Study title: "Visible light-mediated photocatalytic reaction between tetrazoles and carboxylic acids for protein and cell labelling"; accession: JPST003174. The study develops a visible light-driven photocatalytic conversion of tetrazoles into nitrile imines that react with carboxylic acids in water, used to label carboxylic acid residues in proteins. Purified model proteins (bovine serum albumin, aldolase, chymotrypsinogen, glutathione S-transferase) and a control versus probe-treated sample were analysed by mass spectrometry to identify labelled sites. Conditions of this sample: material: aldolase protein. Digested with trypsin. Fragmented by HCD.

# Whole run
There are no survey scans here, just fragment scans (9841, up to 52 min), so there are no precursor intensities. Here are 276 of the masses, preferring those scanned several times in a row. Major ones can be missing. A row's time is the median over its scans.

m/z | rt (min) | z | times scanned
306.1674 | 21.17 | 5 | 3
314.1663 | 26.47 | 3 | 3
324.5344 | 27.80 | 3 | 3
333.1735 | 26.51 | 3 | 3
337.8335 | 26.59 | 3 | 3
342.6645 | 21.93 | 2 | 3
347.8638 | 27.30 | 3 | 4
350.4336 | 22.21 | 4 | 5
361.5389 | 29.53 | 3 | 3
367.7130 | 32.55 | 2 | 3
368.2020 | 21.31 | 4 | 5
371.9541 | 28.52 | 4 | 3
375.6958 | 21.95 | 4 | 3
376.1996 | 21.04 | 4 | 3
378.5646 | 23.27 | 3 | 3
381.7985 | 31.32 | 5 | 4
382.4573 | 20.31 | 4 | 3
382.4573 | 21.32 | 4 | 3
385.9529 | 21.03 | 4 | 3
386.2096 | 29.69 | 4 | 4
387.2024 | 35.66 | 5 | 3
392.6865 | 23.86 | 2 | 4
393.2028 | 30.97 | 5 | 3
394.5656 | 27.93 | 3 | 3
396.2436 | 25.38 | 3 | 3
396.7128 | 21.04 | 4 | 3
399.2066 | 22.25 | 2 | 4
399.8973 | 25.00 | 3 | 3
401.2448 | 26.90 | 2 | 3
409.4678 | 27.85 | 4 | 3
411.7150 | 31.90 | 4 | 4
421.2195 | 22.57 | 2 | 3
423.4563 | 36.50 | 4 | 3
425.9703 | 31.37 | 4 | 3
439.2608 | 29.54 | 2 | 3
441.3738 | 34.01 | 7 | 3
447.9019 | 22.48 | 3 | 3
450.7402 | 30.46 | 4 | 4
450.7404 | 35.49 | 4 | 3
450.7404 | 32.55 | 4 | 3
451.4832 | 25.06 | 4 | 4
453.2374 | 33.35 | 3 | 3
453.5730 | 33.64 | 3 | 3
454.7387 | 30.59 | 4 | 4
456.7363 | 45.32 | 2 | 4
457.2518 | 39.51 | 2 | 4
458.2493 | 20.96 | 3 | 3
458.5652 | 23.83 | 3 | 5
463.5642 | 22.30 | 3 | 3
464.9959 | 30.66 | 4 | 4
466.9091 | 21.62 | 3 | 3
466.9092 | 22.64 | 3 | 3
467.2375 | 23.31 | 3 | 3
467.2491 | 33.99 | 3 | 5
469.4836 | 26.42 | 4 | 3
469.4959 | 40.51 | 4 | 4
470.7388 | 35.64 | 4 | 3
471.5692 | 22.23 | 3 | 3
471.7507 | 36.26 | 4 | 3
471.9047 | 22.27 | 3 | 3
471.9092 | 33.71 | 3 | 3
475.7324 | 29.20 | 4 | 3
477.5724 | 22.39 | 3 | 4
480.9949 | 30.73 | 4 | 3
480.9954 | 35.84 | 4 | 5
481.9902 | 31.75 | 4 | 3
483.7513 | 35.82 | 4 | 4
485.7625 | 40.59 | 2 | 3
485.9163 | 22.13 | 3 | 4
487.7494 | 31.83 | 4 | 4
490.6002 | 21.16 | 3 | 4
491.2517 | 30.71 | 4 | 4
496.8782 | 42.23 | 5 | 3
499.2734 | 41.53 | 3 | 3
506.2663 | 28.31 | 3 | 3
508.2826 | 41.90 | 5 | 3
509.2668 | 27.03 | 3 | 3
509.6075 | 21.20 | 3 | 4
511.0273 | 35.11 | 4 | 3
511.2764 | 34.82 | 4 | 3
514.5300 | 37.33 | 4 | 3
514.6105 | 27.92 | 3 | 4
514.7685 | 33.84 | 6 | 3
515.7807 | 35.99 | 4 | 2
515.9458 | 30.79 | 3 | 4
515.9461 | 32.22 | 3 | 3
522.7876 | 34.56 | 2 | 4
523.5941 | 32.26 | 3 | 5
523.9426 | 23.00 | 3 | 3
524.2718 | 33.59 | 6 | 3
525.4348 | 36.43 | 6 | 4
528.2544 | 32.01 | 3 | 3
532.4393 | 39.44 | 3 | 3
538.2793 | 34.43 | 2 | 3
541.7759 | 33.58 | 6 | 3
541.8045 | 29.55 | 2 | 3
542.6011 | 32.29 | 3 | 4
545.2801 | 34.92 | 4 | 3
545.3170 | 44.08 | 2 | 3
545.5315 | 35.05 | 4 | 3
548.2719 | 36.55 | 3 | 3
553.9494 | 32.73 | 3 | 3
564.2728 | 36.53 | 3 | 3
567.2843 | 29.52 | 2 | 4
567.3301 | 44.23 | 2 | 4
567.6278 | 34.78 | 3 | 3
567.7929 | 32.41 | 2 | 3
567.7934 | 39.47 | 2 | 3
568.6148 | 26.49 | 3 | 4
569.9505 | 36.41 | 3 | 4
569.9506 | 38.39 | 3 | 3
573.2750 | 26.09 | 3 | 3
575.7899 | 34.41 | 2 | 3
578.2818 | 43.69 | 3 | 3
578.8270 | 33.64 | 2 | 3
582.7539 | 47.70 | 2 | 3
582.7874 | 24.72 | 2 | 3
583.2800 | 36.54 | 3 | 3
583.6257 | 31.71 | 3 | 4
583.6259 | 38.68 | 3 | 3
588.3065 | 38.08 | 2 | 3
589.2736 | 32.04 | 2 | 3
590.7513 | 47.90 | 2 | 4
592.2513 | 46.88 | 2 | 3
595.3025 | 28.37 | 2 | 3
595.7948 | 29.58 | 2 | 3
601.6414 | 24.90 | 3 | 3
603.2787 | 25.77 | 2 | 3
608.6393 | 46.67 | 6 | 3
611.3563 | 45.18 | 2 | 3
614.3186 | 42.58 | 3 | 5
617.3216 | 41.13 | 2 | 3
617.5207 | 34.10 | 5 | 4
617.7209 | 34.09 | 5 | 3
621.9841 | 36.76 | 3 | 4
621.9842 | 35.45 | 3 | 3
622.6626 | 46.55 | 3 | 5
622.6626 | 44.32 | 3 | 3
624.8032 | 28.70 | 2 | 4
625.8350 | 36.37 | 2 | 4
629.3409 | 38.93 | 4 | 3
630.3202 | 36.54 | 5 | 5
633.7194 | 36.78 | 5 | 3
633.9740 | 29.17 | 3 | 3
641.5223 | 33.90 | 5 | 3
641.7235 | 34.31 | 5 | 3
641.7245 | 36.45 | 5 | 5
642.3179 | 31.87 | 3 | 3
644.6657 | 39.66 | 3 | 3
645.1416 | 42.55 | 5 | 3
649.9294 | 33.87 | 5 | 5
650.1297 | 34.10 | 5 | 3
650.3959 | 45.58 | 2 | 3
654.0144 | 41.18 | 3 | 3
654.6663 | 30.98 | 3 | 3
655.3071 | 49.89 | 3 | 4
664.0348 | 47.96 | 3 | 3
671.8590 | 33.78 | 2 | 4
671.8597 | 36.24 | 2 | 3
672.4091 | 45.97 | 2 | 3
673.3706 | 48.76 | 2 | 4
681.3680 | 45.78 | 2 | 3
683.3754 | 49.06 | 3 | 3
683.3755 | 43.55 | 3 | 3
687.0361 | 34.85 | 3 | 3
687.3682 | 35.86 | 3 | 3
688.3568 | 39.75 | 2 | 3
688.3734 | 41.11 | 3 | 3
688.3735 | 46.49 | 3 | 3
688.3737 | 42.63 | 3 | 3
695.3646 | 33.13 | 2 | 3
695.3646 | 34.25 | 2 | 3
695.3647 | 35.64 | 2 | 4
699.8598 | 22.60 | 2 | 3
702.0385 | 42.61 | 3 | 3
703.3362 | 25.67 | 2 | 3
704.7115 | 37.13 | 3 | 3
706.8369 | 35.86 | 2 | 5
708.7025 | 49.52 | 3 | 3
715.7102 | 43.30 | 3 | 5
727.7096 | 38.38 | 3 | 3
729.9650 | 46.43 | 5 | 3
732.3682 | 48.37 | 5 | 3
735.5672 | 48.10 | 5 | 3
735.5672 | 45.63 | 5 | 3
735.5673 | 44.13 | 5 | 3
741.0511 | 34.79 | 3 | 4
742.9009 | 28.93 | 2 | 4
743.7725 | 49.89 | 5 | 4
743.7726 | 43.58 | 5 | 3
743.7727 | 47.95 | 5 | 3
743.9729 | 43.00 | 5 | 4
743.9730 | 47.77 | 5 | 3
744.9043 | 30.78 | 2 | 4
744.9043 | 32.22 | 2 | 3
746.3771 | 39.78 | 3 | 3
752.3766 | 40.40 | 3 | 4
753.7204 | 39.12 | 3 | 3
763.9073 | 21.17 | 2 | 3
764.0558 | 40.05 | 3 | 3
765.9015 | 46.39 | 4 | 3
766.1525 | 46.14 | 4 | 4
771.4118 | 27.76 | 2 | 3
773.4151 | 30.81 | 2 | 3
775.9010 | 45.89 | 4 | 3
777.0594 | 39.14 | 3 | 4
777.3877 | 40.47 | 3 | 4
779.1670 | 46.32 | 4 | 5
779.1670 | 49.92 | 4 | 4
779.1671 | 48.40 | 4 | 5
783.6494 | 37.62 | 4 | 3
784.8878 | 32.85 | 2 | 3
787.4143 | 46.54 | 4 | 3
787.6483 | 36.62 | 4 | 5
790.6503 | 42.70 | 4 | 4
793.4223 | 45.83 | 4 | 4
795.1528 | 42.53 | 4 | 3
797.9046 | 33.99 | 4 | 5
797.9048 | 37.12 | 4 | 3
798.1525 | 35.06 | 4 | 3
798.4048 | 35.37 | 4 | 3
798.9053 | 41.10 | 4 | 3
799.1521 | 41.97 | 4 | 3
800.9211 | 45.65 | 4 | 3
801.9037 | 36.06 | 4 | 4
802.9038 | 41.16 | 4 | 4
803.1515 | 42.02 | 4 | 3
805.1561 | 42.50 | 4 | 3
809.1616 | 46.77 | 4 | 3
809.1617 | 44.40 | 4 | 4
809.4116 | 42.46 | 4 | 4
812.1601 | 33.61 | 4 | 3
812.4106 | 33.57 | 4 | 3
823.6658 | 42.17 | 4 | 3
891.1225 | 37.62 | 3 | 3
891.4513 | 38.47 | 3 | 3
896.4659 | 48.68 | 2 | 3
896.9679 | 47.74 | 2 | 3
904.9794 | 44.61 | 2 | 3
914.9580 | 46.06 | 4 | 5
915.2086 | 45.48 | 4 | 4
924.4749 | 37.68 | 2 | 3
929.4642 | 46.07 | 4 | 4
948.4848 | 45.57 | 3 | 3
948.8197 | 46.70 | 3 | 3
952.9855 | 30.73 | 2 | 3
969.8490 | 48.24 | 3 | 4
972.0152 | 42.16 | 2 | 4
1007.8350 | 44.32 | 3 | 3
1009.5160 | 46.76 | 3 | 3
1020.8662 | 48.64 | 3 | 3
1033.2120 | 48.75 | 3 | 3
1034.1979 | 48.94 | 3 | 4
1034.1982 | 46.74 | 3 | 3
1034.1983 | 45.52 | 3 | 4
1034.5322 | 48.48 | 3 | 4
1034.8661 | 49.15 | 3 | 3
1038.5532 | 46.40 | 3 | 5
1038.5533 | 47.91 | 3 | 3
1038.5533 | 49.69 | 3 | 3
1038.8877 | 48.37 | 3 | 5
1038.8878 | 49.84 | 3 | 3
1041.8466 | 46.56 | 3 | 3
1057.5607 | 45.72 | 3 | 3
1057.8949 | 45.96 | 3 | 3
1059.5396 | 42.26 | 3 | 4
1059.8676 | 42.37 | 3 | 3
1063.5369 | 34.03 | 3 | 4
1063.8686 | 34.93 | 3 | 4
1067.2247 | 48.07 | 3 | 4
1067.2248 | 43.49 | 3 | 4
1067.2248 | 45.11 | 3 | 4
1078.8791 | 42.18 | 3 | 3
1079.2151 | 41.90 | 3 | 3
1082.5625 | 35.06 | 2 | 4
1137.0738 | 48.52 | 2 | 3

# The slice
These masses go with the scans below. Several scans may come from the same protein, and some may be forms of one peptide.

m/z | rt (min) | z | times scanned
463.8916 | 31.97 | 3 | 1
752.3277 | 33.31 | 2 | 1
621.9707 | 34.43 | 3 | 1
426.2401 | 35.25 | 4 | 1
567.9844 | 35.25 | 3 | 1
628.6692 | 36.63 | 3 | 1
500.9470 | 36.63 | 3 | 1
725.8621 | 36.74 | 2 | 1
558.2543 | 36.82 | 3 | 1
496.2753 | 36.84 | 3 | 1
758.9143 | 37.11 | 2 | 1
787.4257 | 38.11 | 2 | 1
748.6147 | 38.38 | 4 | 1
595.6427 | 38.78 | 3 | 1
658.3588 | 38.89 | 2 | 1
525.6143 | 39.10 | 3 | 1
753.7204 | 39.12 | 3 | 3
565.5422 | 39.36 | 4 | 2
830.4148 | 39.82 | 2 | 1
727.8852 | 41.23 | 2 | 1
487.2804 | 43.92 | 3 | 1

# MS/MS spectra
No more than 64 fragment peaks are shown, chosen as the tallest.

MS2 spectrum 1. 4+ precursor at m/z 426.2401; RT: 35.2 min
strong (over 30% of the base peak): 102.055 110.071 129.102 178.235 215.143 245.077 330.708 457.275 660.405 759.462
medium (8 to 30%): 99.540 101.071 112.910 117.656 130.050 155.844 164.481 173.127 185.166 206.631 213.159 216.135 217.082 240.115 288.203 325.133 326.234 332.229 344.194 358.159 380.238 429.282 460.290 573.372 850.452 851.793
Explained peaks: {"y2": 332.229, "y3": 460.290, "y4": 573.372, "y5": 660.405, "y5++": 330.708, "y6": 759.462, "y6++": 380.238, "b2": 216.135, "b3": 344.194, "b4": 457.275, "y1-H2O": 129.102, "a4": 429.282, "LED internal": 358.159, "imm. Q": 101.071, "imm. E": 102.055}
Ranking:
- SKQLEDELVSLQK[Carbamidomethyl]K: moderate, 75%

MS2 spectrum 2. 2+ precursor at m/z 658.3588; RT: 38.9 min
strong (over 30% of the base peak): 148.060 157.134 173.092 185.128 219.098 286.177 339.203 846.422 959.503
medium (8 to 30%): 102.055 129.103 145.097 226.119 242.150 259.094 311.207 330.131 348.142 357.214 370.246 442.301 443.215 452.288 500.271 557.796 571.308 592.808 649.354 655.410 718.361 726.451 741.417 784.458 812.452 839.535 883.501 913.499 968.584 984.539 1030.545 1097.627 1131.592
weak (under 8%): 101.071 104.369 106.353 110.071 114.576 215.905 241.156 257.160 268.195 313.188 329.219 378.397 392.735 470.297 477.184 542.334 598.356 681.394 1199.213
Explained peaks: {"y1": 148.060, "y2": 219.098, "y3": 348.142, "y4": 477.184, "y6": 718.361, "y7": 846.422, "y8": 959.503, "y9": 1030.545, "y10": 1131.592, "b2": 185.128, "b3": 286.177, "b4": 357.214, "b5": 470.297, "b6": 598.356, "b7": 726.451, "b8": 839.535, "b9": 968.584, "b10": 1097.627, "y3-H2O": 330.131, "y11-H2O++": 592.808, "b4-H2O": 339.203, "b5-H2O": 452.288, "a2": 157.134, "a4": 329.219, "a5": 442.301, "precursor-H2O++": 649.354, "AT-CO internal": 145.097, "AT internal": 173.092, "LQ internal": 242.150, "QK internal": 257.160, "EE internal": 259.094, "ALQ internal": 313.188, "LQK internal": 370.246, "LEEA internal": 443.215, "KLEE internal": 500.271, "imm. Q": 101.071, "imm. E": 102.055}
Ranking:
- LATALQKLEEAE: very strong, 99%

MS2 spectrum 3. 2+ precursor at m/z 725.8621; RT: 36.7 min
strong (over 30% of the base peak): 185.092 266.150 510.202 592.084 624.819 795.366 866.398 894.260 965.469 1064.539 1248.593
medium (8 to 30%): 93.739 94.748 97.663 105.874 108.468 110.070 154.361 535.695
Explained peaks: {"y7": 795.366, "y8": 866.398, "y9": 965.469, "y10": 1064.539, "y12++": 624.819, "b2-H2O": 185.092}
Ranking:
- TTPSVVAFTADGER: strong, 90%

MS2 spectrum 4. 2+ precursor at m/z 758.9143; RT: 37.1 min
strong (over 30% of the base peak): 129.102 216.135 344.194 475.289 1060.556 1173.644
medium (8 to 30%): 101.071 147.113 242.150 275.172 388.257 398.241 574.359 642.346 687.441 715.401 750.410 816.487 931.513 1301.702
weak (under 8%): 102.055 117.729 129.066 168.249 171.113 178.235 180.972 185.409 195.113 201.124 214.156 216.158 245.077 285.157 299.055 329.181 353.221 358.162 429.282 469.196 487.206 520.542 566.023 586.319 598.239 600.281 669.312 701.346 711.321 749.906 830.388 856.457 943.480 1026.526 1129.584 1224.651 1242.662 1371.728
Explained peaks: {"y1": 147.113, "y2": 275.172, "y3": 388.257, "y4": 475.289, "y5": 574.359, "y6": 687.441, "y7": 816.487, "y8": 931.513, "y9": 1060.556, "y10": 1173.644, "y11": 1301.702, "y12++": 715.401, "b2": 216.135, "b3": 344.194, "b5": 586.319, "b6": 701.346, "b7": 830.388, "b8": 943.480, "b10": 1129.584, "b11": 1242.662, "y1-H2O": 129.102, "y11-H2O++": 642.346, "b11-H2O": 1224.651, "precursor-H2O++": 749.906, "precursor-NH3++": 750.410, "SL internal": 201.124, "QL-CO internal": 214.156, "QL internal": 242.150, "ED internal": 245.077, "SLQ internal": 329.181, "LED internal": 358.162, "LEDE internal": 487.206, "imm. Q": 101.071, "imm. E": 102.055}
Ranking:
- SKQLEDELVSLQK: very strong, 99%

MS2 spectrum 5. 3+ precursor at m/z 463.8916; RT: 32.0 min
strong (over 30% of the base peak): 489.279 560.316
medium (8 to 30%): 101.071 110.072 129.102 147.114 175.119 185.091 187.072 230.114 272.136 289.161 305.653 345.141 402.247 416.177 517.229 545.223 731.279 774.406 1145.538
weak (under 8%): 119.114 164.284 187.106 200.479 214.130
Explained peaks: {"y1": 175.119, "y2": 289.161, "y3": 402.247, "y4": 489.279, "y5": 560.316, "y7": 774.406, "b2": 230.114, "b3": 345.141, "b4": 416.177, "b5": 545.223, "b7": 731.279, "y2-NH3": 272.136, "a1": 101.071, "a5": 517.229, "DA internal": 187.072}
Ranking:
- [Carbamidomethyl]-ATDAEADVASLNR: moderate, 75%

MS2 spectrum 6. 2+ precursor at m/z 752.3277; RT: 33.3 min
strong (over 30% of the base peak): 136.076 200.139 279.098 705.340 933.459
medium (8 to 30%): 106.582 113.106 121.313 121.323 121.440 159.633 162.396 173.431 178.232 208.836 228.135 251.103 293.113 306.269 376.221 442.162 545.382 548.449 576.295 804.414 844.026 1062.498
Explained peaks: {"y4": 376.221, "y6": 576.295, "y7": 705.340, "y8": 804.414, "y9": 933.459, "y10": 1062.498, "b2": 279.098, "b3": 442.162, "a2": 251.103, "YE internal": 293.113, "imm. Y": 136.076}
Ranking:
- YDYEEVEAEGATK: very strong, 99%

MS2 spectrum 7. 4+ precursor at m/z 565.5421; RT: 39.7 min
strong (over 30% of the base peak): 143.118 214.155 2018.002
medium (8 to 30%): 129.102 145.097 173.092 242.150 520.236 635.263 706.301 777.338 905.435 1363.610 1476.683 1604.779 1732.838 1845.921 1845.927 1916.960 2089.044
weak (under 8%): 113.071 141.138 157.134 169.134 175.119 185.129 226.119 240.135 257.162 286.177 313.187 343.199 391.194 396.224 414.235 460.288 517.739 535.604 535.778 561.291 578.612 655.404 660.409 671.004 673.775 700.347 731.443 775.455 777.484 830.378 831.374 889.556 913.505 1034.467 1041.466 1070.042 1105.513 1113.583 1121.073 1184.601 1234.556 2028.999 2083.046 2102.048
Explained peaks: {"y1": 175.119, "y3": 391.194, "y4": 520.236, "y5": 635.263, "y6": 706.301, "y7": 777.338, "y8": 905.435, "y9": 1034.467, "y9++": 517.739, "y10": 1105.513, "y11": 1234.556, "y12": 1363.610, "y13": 1476.683, "y14": 1604.779, "y15": 1732.838, "y16": 1845.921, "y17": 1916.960, "y18": 2018.002, "y19": 2089.044, "b2": 242.150, "b3": 343.199, "b4": 414.235, "b4-H2O": 396.224, "a1": 143.118, "a2": 214.155, "precursor-NH3++++": 561.291, "AT-CO internal": 145.097, "AL-CO internal": 157.134, "AT internal": 173.092, "AL internal": 185.129, "QK internal": 257.162, "TAL internal": 286.177, "ALQ internal": 313.187}
Ranking:
- [Carbamidomethyl]-LATALQKLEEAEKAADESER: moderate, 80%

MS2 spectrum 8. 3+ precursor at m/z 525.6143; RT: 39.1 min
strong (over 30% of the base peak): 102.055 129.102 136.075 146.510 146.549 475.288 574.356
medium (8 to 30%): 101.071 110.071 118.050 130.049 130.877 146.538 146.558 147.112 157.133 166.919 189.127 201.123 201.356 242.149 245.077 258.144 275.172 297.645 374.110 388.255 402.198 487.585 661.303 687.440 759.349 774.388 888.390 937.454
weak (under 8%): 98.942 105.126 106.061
Relative to scan 4, the neutral mass is about 58.01 Da heavier. Shared peaks include scan 4's y1, y2, y3, y4, y5 and y6. Moved by the same mass: scan 4's b3 to 402.198, b6 to 759.349, b7 to 888.390.
Explained peaks: {"y1": 147.112, "y2": 275.172, "y3": 388.255, "y4": 475.288, "y5": 574.356, "y6": 687.440, "b3": 402.198, "b4++": 258.144, "b6": 759.349, "b7": 888.390, "y1-H2O": 129.102, "imm. Q": 101.071, "imm. E": 102.055}
Ranking:
- SK[Carboxymethyl]QLEDELVSLQK: moderate, 70%

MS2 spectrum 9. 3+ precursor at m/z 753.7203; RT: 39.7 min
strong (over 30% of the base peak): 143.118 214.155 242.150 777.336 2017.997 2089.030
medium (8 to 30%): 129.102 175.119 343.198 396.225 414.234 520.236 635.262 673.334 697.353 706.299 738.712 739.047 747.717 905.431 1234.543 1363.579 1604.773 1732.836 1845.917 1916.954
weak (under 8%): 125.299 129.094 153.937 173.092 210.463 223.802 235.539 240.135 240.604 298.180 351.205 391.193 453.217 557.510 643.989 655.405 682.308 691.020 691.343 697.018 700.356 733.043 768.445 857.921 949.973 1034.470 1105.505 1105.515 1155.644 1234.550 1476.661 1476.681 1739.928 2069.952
Explained peaks: {"y1": 175.119, "y3": 391.193, "y4": 520.236, "y5": 635.262, "y6": 706.299, "y7": 777.336, "y8": 905.431, "y8++": 453.217, "y9": 1034.470, "y10": 1105.515, "y11": 1234.550, "y12++": 682.308, "y13": 1476.681, "y14": 1604.773, "y15": 1732.836, "y16": 1845.917, "y17": 1916.954, "y18": 2017.997, "y18+++": 673.334, "y19": 2089.030, "y19+++": 697.018, "b2": 242.150, "b3": 343.198, "b4": 414.234, "b16": 1739.928, "y15-H2O++": 857.921, "y17-H2O++": 949.973, "b4-H2O": 396.225, "a1": 143.118, "a2": 214.155, "precursor-H2O+++": 747.717, "AT internal": 173.092, "y19+++ 13C": 697.353}
Ranking:
- [Carbamidomethyl]-LATALQKLEEAEKAADESER: strong, 85%

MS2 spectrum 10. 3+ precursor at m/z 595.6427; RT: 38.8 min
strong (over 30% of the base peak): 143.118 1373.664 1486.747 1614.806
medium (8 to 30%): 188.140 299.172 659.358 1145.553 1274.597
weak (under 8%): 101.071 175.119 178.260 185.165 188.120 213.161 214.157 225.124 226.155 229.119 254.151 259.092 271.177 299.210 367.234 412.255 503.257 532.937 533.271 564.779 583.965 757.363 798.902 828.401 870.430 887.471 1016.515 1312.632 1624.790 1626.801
Explained peaks: {"y1": 175.119, "y4": 503.257, "y5": 659.358, "y7": 887.471, "y8": 1016.515, "y9": 1145.553, "y10": 1274.597, "y11": 1373.664, "y12": 1486.747, "y13": 1614.806, "b2": 299.172, "b3": 412.255, "y6-NH3": 757.363, "y13-H2O++": 798.902, "a1": 143.118, "a2": 271.177, "LV-CO internal": 185.165, "LV internal": 213.161, "VE internal": 229.119, "EE internal": 259.092, "imm. Q": 101.071}
Ranking:
- [Carbamidomethyl]-IQLVEEELDRAQER: strong, 85%

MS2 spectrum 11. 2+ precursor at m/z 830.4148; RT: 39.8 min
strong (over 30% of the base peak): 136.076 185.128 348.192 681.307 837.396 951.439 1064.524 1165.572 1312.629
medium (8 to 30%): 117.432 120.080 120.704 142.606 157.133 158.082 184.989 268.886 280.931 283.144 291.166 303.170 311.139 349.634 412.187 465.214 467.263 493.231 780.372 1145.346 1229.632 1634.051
Explained peaks: {"y3": 291.166, "y5": 493.231, "y7": 681.307, "y8": 780.372, "y9": 837.396, "y10": 951.439, "y11": 1064.524, "y12": 1165.572, "y13": 1312.629, "b2": 185.128, "b3": 348.192, "a2": 157.133, "YF-CO internal": 283.144, "YF internal": 311.139, "YFT internal": 412.187, "imm. F": 120.080, "imm. Y": 136.076}
Ranking:
- IAYFTINGVSTSDSGK: very strong, 99%

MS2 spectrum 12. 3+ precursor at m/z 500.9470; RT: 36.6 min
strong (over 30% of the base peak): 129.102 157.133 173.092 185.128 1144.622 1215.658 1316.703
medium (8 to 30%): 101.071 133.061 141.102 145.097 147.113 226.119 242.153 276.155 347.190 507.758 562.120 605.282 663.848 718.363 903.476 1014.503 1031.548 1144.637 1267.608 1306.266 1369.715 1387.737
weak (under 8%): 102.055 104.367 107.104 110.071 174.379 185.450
Compared with scan 2, the neutral mass is about 185.12 Da heavier. The peaks in common include that scan's b2. Moved by the same mass: that scan's y6 to 903.476 (y7 here), y7 to 1031.548 (y8 here), y8 to 1144.622 (y9 here), y9 to 1215.658 (y10 here), y10 to 1316.703 (y11 here).
Explained peaks: {"y1": 147.113, "y2": 276.155, "y3": 347.190, "y5": 605.282, "y6": 718.363, "y7": 903.476, "y8": 1031.548, "y9": 1144.622, "y10": 1215.658, "y11": 1316.703, "y12": 1387.737, "b2": 185.128, "y1-H2O": 129.102, "y8-NH3": 1014.503, "y8-NH3++": 507.758, "y12-H2O": 1369.715, "a2": 157.133, "AT-CO internal": 145.097, "AT internal": 173.092, "imm. Q": 101.071, "imm. E": 102.055}
Ranking:
- LATALQK[Carbamidomethyl]LEEAEK: strong, 90%

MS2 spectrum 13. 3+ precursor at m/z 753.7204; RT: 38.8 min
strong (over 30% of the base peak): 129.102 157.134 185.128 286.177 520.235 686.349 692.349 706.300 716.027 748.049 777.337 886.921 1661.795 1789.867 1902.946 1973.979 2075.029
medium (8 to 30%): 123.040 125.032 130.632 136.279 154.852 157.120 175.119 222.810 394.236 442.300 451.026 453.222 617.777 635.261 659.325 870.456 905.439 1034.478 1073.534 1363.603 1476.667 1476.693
The same precursor as scan 9. A modification may sit on another residue here, which would move the fragments between the two sites. Shared peaks include scan 9's y4, y5, y6, y7, y8, y8++, y9 and y13.
Explained peaks: {"y1": 175.119, "y4": 520.235, "y5": 635.261, "y6": 706.300, "y7": 777.337, "y8": 905.439, "y8++": 453.222, "y9": 1034.478, "y11++": 617.777, "y12": 1363.603, "y13": 1476.693, "y14": 1661.795, "y15": 1789.867, "y16": 1902.946, "y17": 1973.979, "y18": 2075.029, "y18+++": 692.349, "y19++": 1073.534, "y19+++": 716.027, "b2": 185.128, "b3": 286.177, "b16++": 870.456, "y15-NH3++": 886.921, "a2": 157.134, "precursor-NH3+++": 748.049}
Ranking:
- LATALQK[Carbamidomethyl]LEEAEKAADESER: strong, 85%

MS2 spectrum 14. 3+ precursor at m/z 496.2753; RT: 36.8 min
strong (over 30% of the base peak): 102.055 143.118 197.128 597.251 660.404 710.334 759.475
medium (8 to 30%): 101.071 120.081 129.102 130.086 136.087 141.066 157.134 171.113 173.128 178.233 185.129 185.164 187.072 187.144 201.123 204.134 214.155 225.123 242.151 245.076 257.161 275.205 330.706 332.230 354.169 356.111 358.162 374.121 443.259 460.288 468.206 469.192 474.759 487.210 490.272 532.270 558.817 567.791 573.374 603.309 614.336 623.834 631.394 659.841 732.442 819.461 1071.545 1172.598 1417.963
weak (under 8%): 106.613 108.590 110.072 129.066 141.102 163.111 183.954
Explained peaks: {"y2": 332.230, "y3": 460.288, "y4": 573.374, "y5": 660.404, "y5++": 330.706, "y6": 759.475, "y9++": 558.817, "b2": 242.151, "y1-H2O": 129.102, "y1-NH3": 130.086, "y3-NH3": 443.259, "y10-H2O++": 614.336, "b2-NH3": 225.123, "b3-NH3": 354.169, "b4-H2O": 468.206, "b4-NH3": 469.192, "b5-H2O": 597.251, "b6-H2O": 710.334, "a1": 101.071, "a2": 214.155, "precursor-H2O+++": 490.272, "SL-CO internal": 173.128, "SL internal": 201.123, "ED internal": 245.076, "EDE-H2O internal": 356.111, "LED internal": 358.162, "EDE internal": 374.121, "imm. E": 102.055}
Ranking:
- QLEDELVSLQK[Carbamidomethyl]K: moderate, 70%

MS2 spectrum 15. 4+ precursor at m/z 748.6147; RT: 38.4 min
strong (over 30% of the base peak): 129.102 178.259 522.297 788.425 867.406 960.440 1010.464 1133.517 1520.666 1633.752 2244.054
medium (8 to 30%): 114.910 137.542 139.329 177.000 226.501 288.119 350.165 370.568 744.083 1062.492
Explained peaks: {"y10": 1133.517, "y13": 1520.666, "y14": 1633.752, "y18++": 1010.464, "b7": 788.425, "TGE internal": 288.119}
Ranking:
- KTFPTVNPSTGEVIC[Carbamidomethyl]QVAEGDKEDVDR: weak, 60%

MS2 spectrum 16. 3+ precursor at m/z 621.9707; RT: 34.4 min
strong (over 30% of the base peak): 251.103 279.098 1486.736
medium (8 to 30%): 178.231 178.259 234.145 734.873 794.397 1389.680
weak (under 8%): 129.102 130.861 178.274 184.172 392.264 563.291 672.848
Explained peaks: {"y2": 234.145, "y12": 1389.680, "y13": 1486.736, "b2": 279.098, "y1-H2O": 129.102, "y13-H2O++": 734.873, "a2": 251.103}
Ranking:
- DYVPTEDSPRLEVESK: strong, 90%

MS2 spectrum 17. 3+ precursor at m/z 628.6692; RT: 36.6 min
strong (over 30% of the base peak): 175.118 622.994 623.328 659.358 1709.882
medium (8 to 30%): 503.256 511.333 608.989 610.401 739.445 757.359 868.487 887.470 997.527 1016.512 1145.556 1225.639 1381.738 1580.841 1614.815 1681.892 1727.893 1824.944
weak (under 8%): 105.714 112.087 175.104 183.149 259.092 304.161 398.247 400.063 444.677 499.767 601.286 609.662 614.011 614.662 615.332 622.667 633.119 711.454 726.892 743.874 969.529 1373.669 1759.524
Compared with scan 10, the neutral mass is about 99.08 Da heavier. Shared peaks include scan 10's y1, y4, y5, y7, y8, y9, y11 and y13. Shifted by that mass: that scan's b2 to 398.247 (b3 here), b3 to 511.333 (b4 here).
Explained peaks: {"y1": 175.118, "y2": 304.161, "y4": 503.256, "y5": 659.358, "y7": 887.470, "y8": 1016.512, "y9": 1145.556, "y11": 1373.669, "y12++": 743.874, "y13": 1614.815, "y14": 1727.893, "b3": 398.247, "b4": 511.333, "b5": 610.401, "b6": 739.445, "b7": 868.487, "b8": 997.527, "b10": 1225.639, "b11": 1381.738, "b12++": 726.892, "b13": 1580.841, "b14": 1709.882, "y6-NH3": 757.359, "a6": 711.454, "a8": 969.529, "a14": 1681.892, "precursor-H2O+++": 622.667, "precursor-NH3+++": 622.994, "EE internal": 259.092, "imm. R-NH3": 112.087, "precursor-NH3+++ 13C": 623.328}
Ranking:
- RIQLVEEELDRAQER: very strong, 99%

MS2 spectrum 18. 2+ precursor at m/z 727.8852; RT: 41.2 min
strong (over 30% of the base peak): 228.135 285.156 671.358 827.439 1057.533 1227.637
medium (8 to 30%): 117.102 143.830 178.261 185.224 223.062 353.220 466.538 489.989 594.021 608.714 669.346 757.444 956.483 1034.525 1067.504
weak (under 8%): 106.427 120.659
Explained peaks: {"y5": 671.358, "y7": 827.439, "y8": 956.483, "y9": 1057.533, "y11": 1227.637, "b2": 228.135, "b3": 285.156, "b10": 1034.525, "y12-H2O++": 669.346}
Ranking:
- VQGLTEGVSYVFR: very strong, 99%

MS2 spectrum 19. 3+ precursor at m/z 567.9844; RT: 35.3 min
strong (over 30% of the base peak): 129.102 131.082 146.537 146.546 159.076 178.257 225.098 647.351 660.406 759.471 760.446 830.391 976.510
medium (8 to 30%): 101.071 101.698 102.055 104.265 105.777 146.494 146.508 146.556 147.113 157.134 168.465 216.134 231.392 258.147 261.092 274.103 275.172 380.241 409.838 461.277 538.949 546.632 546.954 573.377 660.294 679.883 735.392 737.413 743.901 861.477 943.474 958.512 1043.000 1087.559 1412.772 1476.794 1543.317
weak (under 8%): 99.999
Relative to scan 4, the neutral mass is about 185.12 Da heavier. Recurring here: that scan's b2, b7, b8 and y1. Shifted by that mass: scan 4's y3 to 573.377 (y4 here), y4 to 660.406 (y5 here), y5 to 759.471 (y6 here).
Explained peaks: {"y1": 147.113, "y4": 573.377, "y5": 660.406, "y6": 759.471, "y6++": 380.241, "y11++": 679.883, "b2": 216.134, "b7": 830.391, "b8": 943.474, "y1-H2O": 129.102, "y12-NH3++": 735.392, "imm. Q": 101.071, "imm. E": 102.055}
Ranking:
- SKQLEDELVSLQK[Carbamidomethyl]K: moderate, 70%

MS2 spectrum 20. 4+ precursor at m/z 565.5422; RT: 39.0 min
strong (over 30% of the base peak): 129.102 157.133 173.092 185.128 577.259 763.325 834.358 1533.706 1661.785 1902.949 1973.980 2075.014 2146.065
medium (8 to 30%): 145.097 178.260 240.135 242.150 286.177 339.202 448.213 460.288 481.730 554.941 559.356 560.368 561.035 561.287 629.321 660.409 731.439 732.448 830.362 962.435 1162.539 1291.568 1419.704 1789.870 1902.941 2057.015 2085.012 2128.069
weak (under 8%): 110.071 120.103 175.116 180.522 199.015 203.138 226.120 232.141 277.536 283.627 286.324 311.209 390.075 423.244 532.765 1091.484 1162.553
Same neutral mass as scan 13, at another charge and at about the same time. A modification may sit on another residue here, which would move the fragments between the two sites. Recurring here: that scan's b2, b3, y1, y14, y15, y16, y17 and y18.
Explained peaks: {"y1": 175.116, "y3": 448.213, "y4": 577.259, "y6": 763.325, "y7": 834.358, "y8": 962.435, "y8++": 481.730, "y9": 1091.484, "y10": 1162.539, "y11": 1291.568, "y13": 1533.706, "y14": 1661.785, "y15": 1789.870, "y16": 1902.941, "y17": 1973.980, "y18": 2075.014, "y19": 2146.065, "b2": 185.128, "b3": 286.177, "b19": 2085.012, "y18-H2O": 2057.015, "y19-H2O": 2128.069, "b4-H2O": 339.202, "a2": 157.133, "precursor-H2O++++": 561.035, "precursor-NH3++++": 561.287, "AT-CO internal": 145.097, "AT internal": 173.092, "LQ internal": 242.150}
Ranking:
- LATALQKLEEAEKAADESE[Carbamidomethyl]R: moderate, 65%

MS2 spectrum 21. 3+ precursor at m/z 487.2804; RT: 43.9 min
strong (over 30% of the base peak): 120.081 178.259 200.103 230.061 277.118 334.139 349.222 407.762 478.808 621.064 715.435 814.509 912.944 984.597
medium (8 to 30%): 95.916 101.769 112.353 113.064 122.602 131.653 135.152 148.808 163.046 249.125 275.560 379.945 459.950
Explained peaks: {"y6": 715.435, "y7": 814.509, "y7++": 407.762, "b2": 200.103, "y6-H2O++": 349.222, "FEG internal": 334.139, "imm. F": 120.081}
Ranking:
- AQFEGIVADLIKR: strong, 90%

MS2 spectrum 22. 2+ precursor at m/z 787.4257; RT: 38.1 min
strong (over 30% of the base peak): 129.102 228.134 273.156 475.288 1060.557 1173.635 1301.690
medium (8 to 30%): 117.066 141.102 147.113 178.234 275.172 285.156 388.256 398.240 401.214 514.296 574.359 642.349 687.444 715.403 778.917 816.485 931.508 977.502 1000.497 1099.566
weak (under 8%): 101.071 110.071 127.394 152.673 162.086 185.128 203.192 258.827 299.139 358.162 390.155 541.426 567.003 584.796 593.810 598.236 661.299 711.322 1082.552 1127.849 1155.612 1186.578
Compared with scan 4, this peptide measures about 57.02 Da heavier. The peaks in common include that scan's y5, y6, y7, y8, y9, y10, y11 and y12++. Moved by the same mass: scan 4's b2 to 273.156, b3 to 401.214, b8 to 1000.497.
Explained peaks: {"y1": 147.113, "y2": 275.172, "y3": 388.256, "y4": 475.288, "y5": 574.359, "y6": 687.444, "y7": 816.485, "y8": 931.508, "y9": 1060.557, "y10": 1173.635, "y11": 1301.690, "y12++": 715.403, "b2": 273.156, "b3": 401.214, "b4": 514.296, "b8": 1000.497, "b9": 1099.566, "b10": 1186.578, "b10++": 593.810, "y1-H2O": 129.102, "y10-H2O": 1155.612, "y11-H2O++": 642.349, "b9-NH3": 1082.552, "b10-H2O++": 584.796, "a1": 117.066, "precursor-NH3++": 778.917, "LED internal": 358.162, "imm. Q": 101.071}
Ranking:
- [Carbamidomethyl]-SKQLEDELVSLQK: weak, 60%
- SK[Carbamidomethyl]QLEDELVSLQK: very weak, 25%
Localization is not certain.

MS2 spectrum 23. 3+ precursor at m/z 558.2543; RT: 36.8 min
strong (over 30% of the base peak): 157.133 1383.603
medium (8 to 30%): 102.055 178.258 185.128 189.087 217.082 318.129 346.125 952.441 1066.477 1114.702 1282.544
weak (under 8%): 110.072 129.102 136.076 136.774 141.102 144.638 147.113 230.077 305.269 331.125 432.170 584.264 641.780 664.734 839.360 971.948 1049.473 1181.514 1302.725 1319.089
Explained peaks: none made
Ranking: none found

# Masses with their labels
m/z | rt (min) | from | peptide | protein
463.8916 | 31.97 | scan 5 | [Carbamidomethyl]-ATDAEADVASLNR (uncertain) | TPM1 (or a close relative), if the peptide is right
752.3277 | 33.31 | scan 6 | YDYEEVEAEGATK | PGM1
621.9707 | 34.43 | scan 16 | DYVPTEDSPRLEVESK | MYOM1
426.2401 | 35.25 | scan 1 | SKQLEDELVSLQK[Carbamidomethyl]K (uncertain) | TPM1, if the peptide is right
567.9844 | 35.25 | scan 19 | SKQLEDELVSLQK[Carbamidomethyl]K (uncertain) | TPM1, if the peptide is right
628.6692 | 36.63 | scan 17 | RIQLVEEELDRAQER | TPM1 (or a close relative)
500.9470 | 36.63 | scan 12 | LATALQK[Carbamidomethyl]LEEAEK | TPM1 (or a close relative)
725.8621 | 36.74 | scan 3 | TTPSVVAFTADGER | HSPA9
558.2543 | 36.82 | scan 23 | unknown | -
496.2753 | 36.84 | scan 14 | QLEDELVSLQK[Carbamidomethyl]K (uncertain) | TPM1, if the peptide is right
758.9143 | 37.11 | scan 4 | SKQLEDELVSLQK | TPM1
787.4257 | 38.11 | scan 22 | [Carbamidomethyl]-SKQLEDELVSLQK (site uncertain) | TPM1
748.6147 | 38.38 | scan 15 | KTFPTVNPSTGEVIC[Carbamidomethyl]QVAEGDKEDVDR (uncertain) | ALDH2, if the peptide is right
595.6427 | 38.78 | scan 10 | [Carbamidomethyl]-IQLVEEELDRAQER | TPM1 (or a close relative)
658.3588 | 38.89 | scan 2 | LATALQKLEEAE | TPM1 (or a close relative)
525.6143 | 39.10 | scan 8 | SK[Carboxymethyl]QLEDELVSLQK (uncertain) | TPM1, if the peptide is right
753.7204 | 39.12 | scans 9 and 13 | [Carbamidomethyl]-LATALQKLEEAEKAADESER | TPM1 (or a close relative)
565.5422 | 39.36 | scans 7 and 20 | [Carbamidomethyl]-LATALQKLEEAEKAADESER (uncertain) | TPM1 (or a close relative), if the peptide is right
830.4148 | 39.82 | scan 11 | IAYFTINGVSTSDSGK | MYOM1
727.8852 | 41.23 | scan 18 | VQGLTEGVSYVFR | MYOM1
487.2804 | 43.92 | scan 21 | AQFEGIVADLIKR | HSPA9

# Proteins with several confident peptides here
- Scans 2, 4, 9, 10, 12, 13, 17 and 22: 6 peptides of Tropomyosin alpha-1 chain (TPM1, P58772). These scans cover residues 36-48 and 91-125 of its 284 residues. 5 of the peptides could also come from a close relative. Scans 1, 5, 7, 8, 14, 19 and 20 may belong here too.
- Scans 3 and 21: 2 peptides of Stress-70 protein, mitochondrial (HSPA9, G1SRF7). These scans cover residues 86-99 and 349-361 of its 679 residues.
- Scans 11, 16 and 18: 3 peptides of Myomesin-1 (MYOM1, A0A5F9D6W1). These scans cover residues 1125-1137, 1197-1212 and 1651-1666 of its 1704 residues.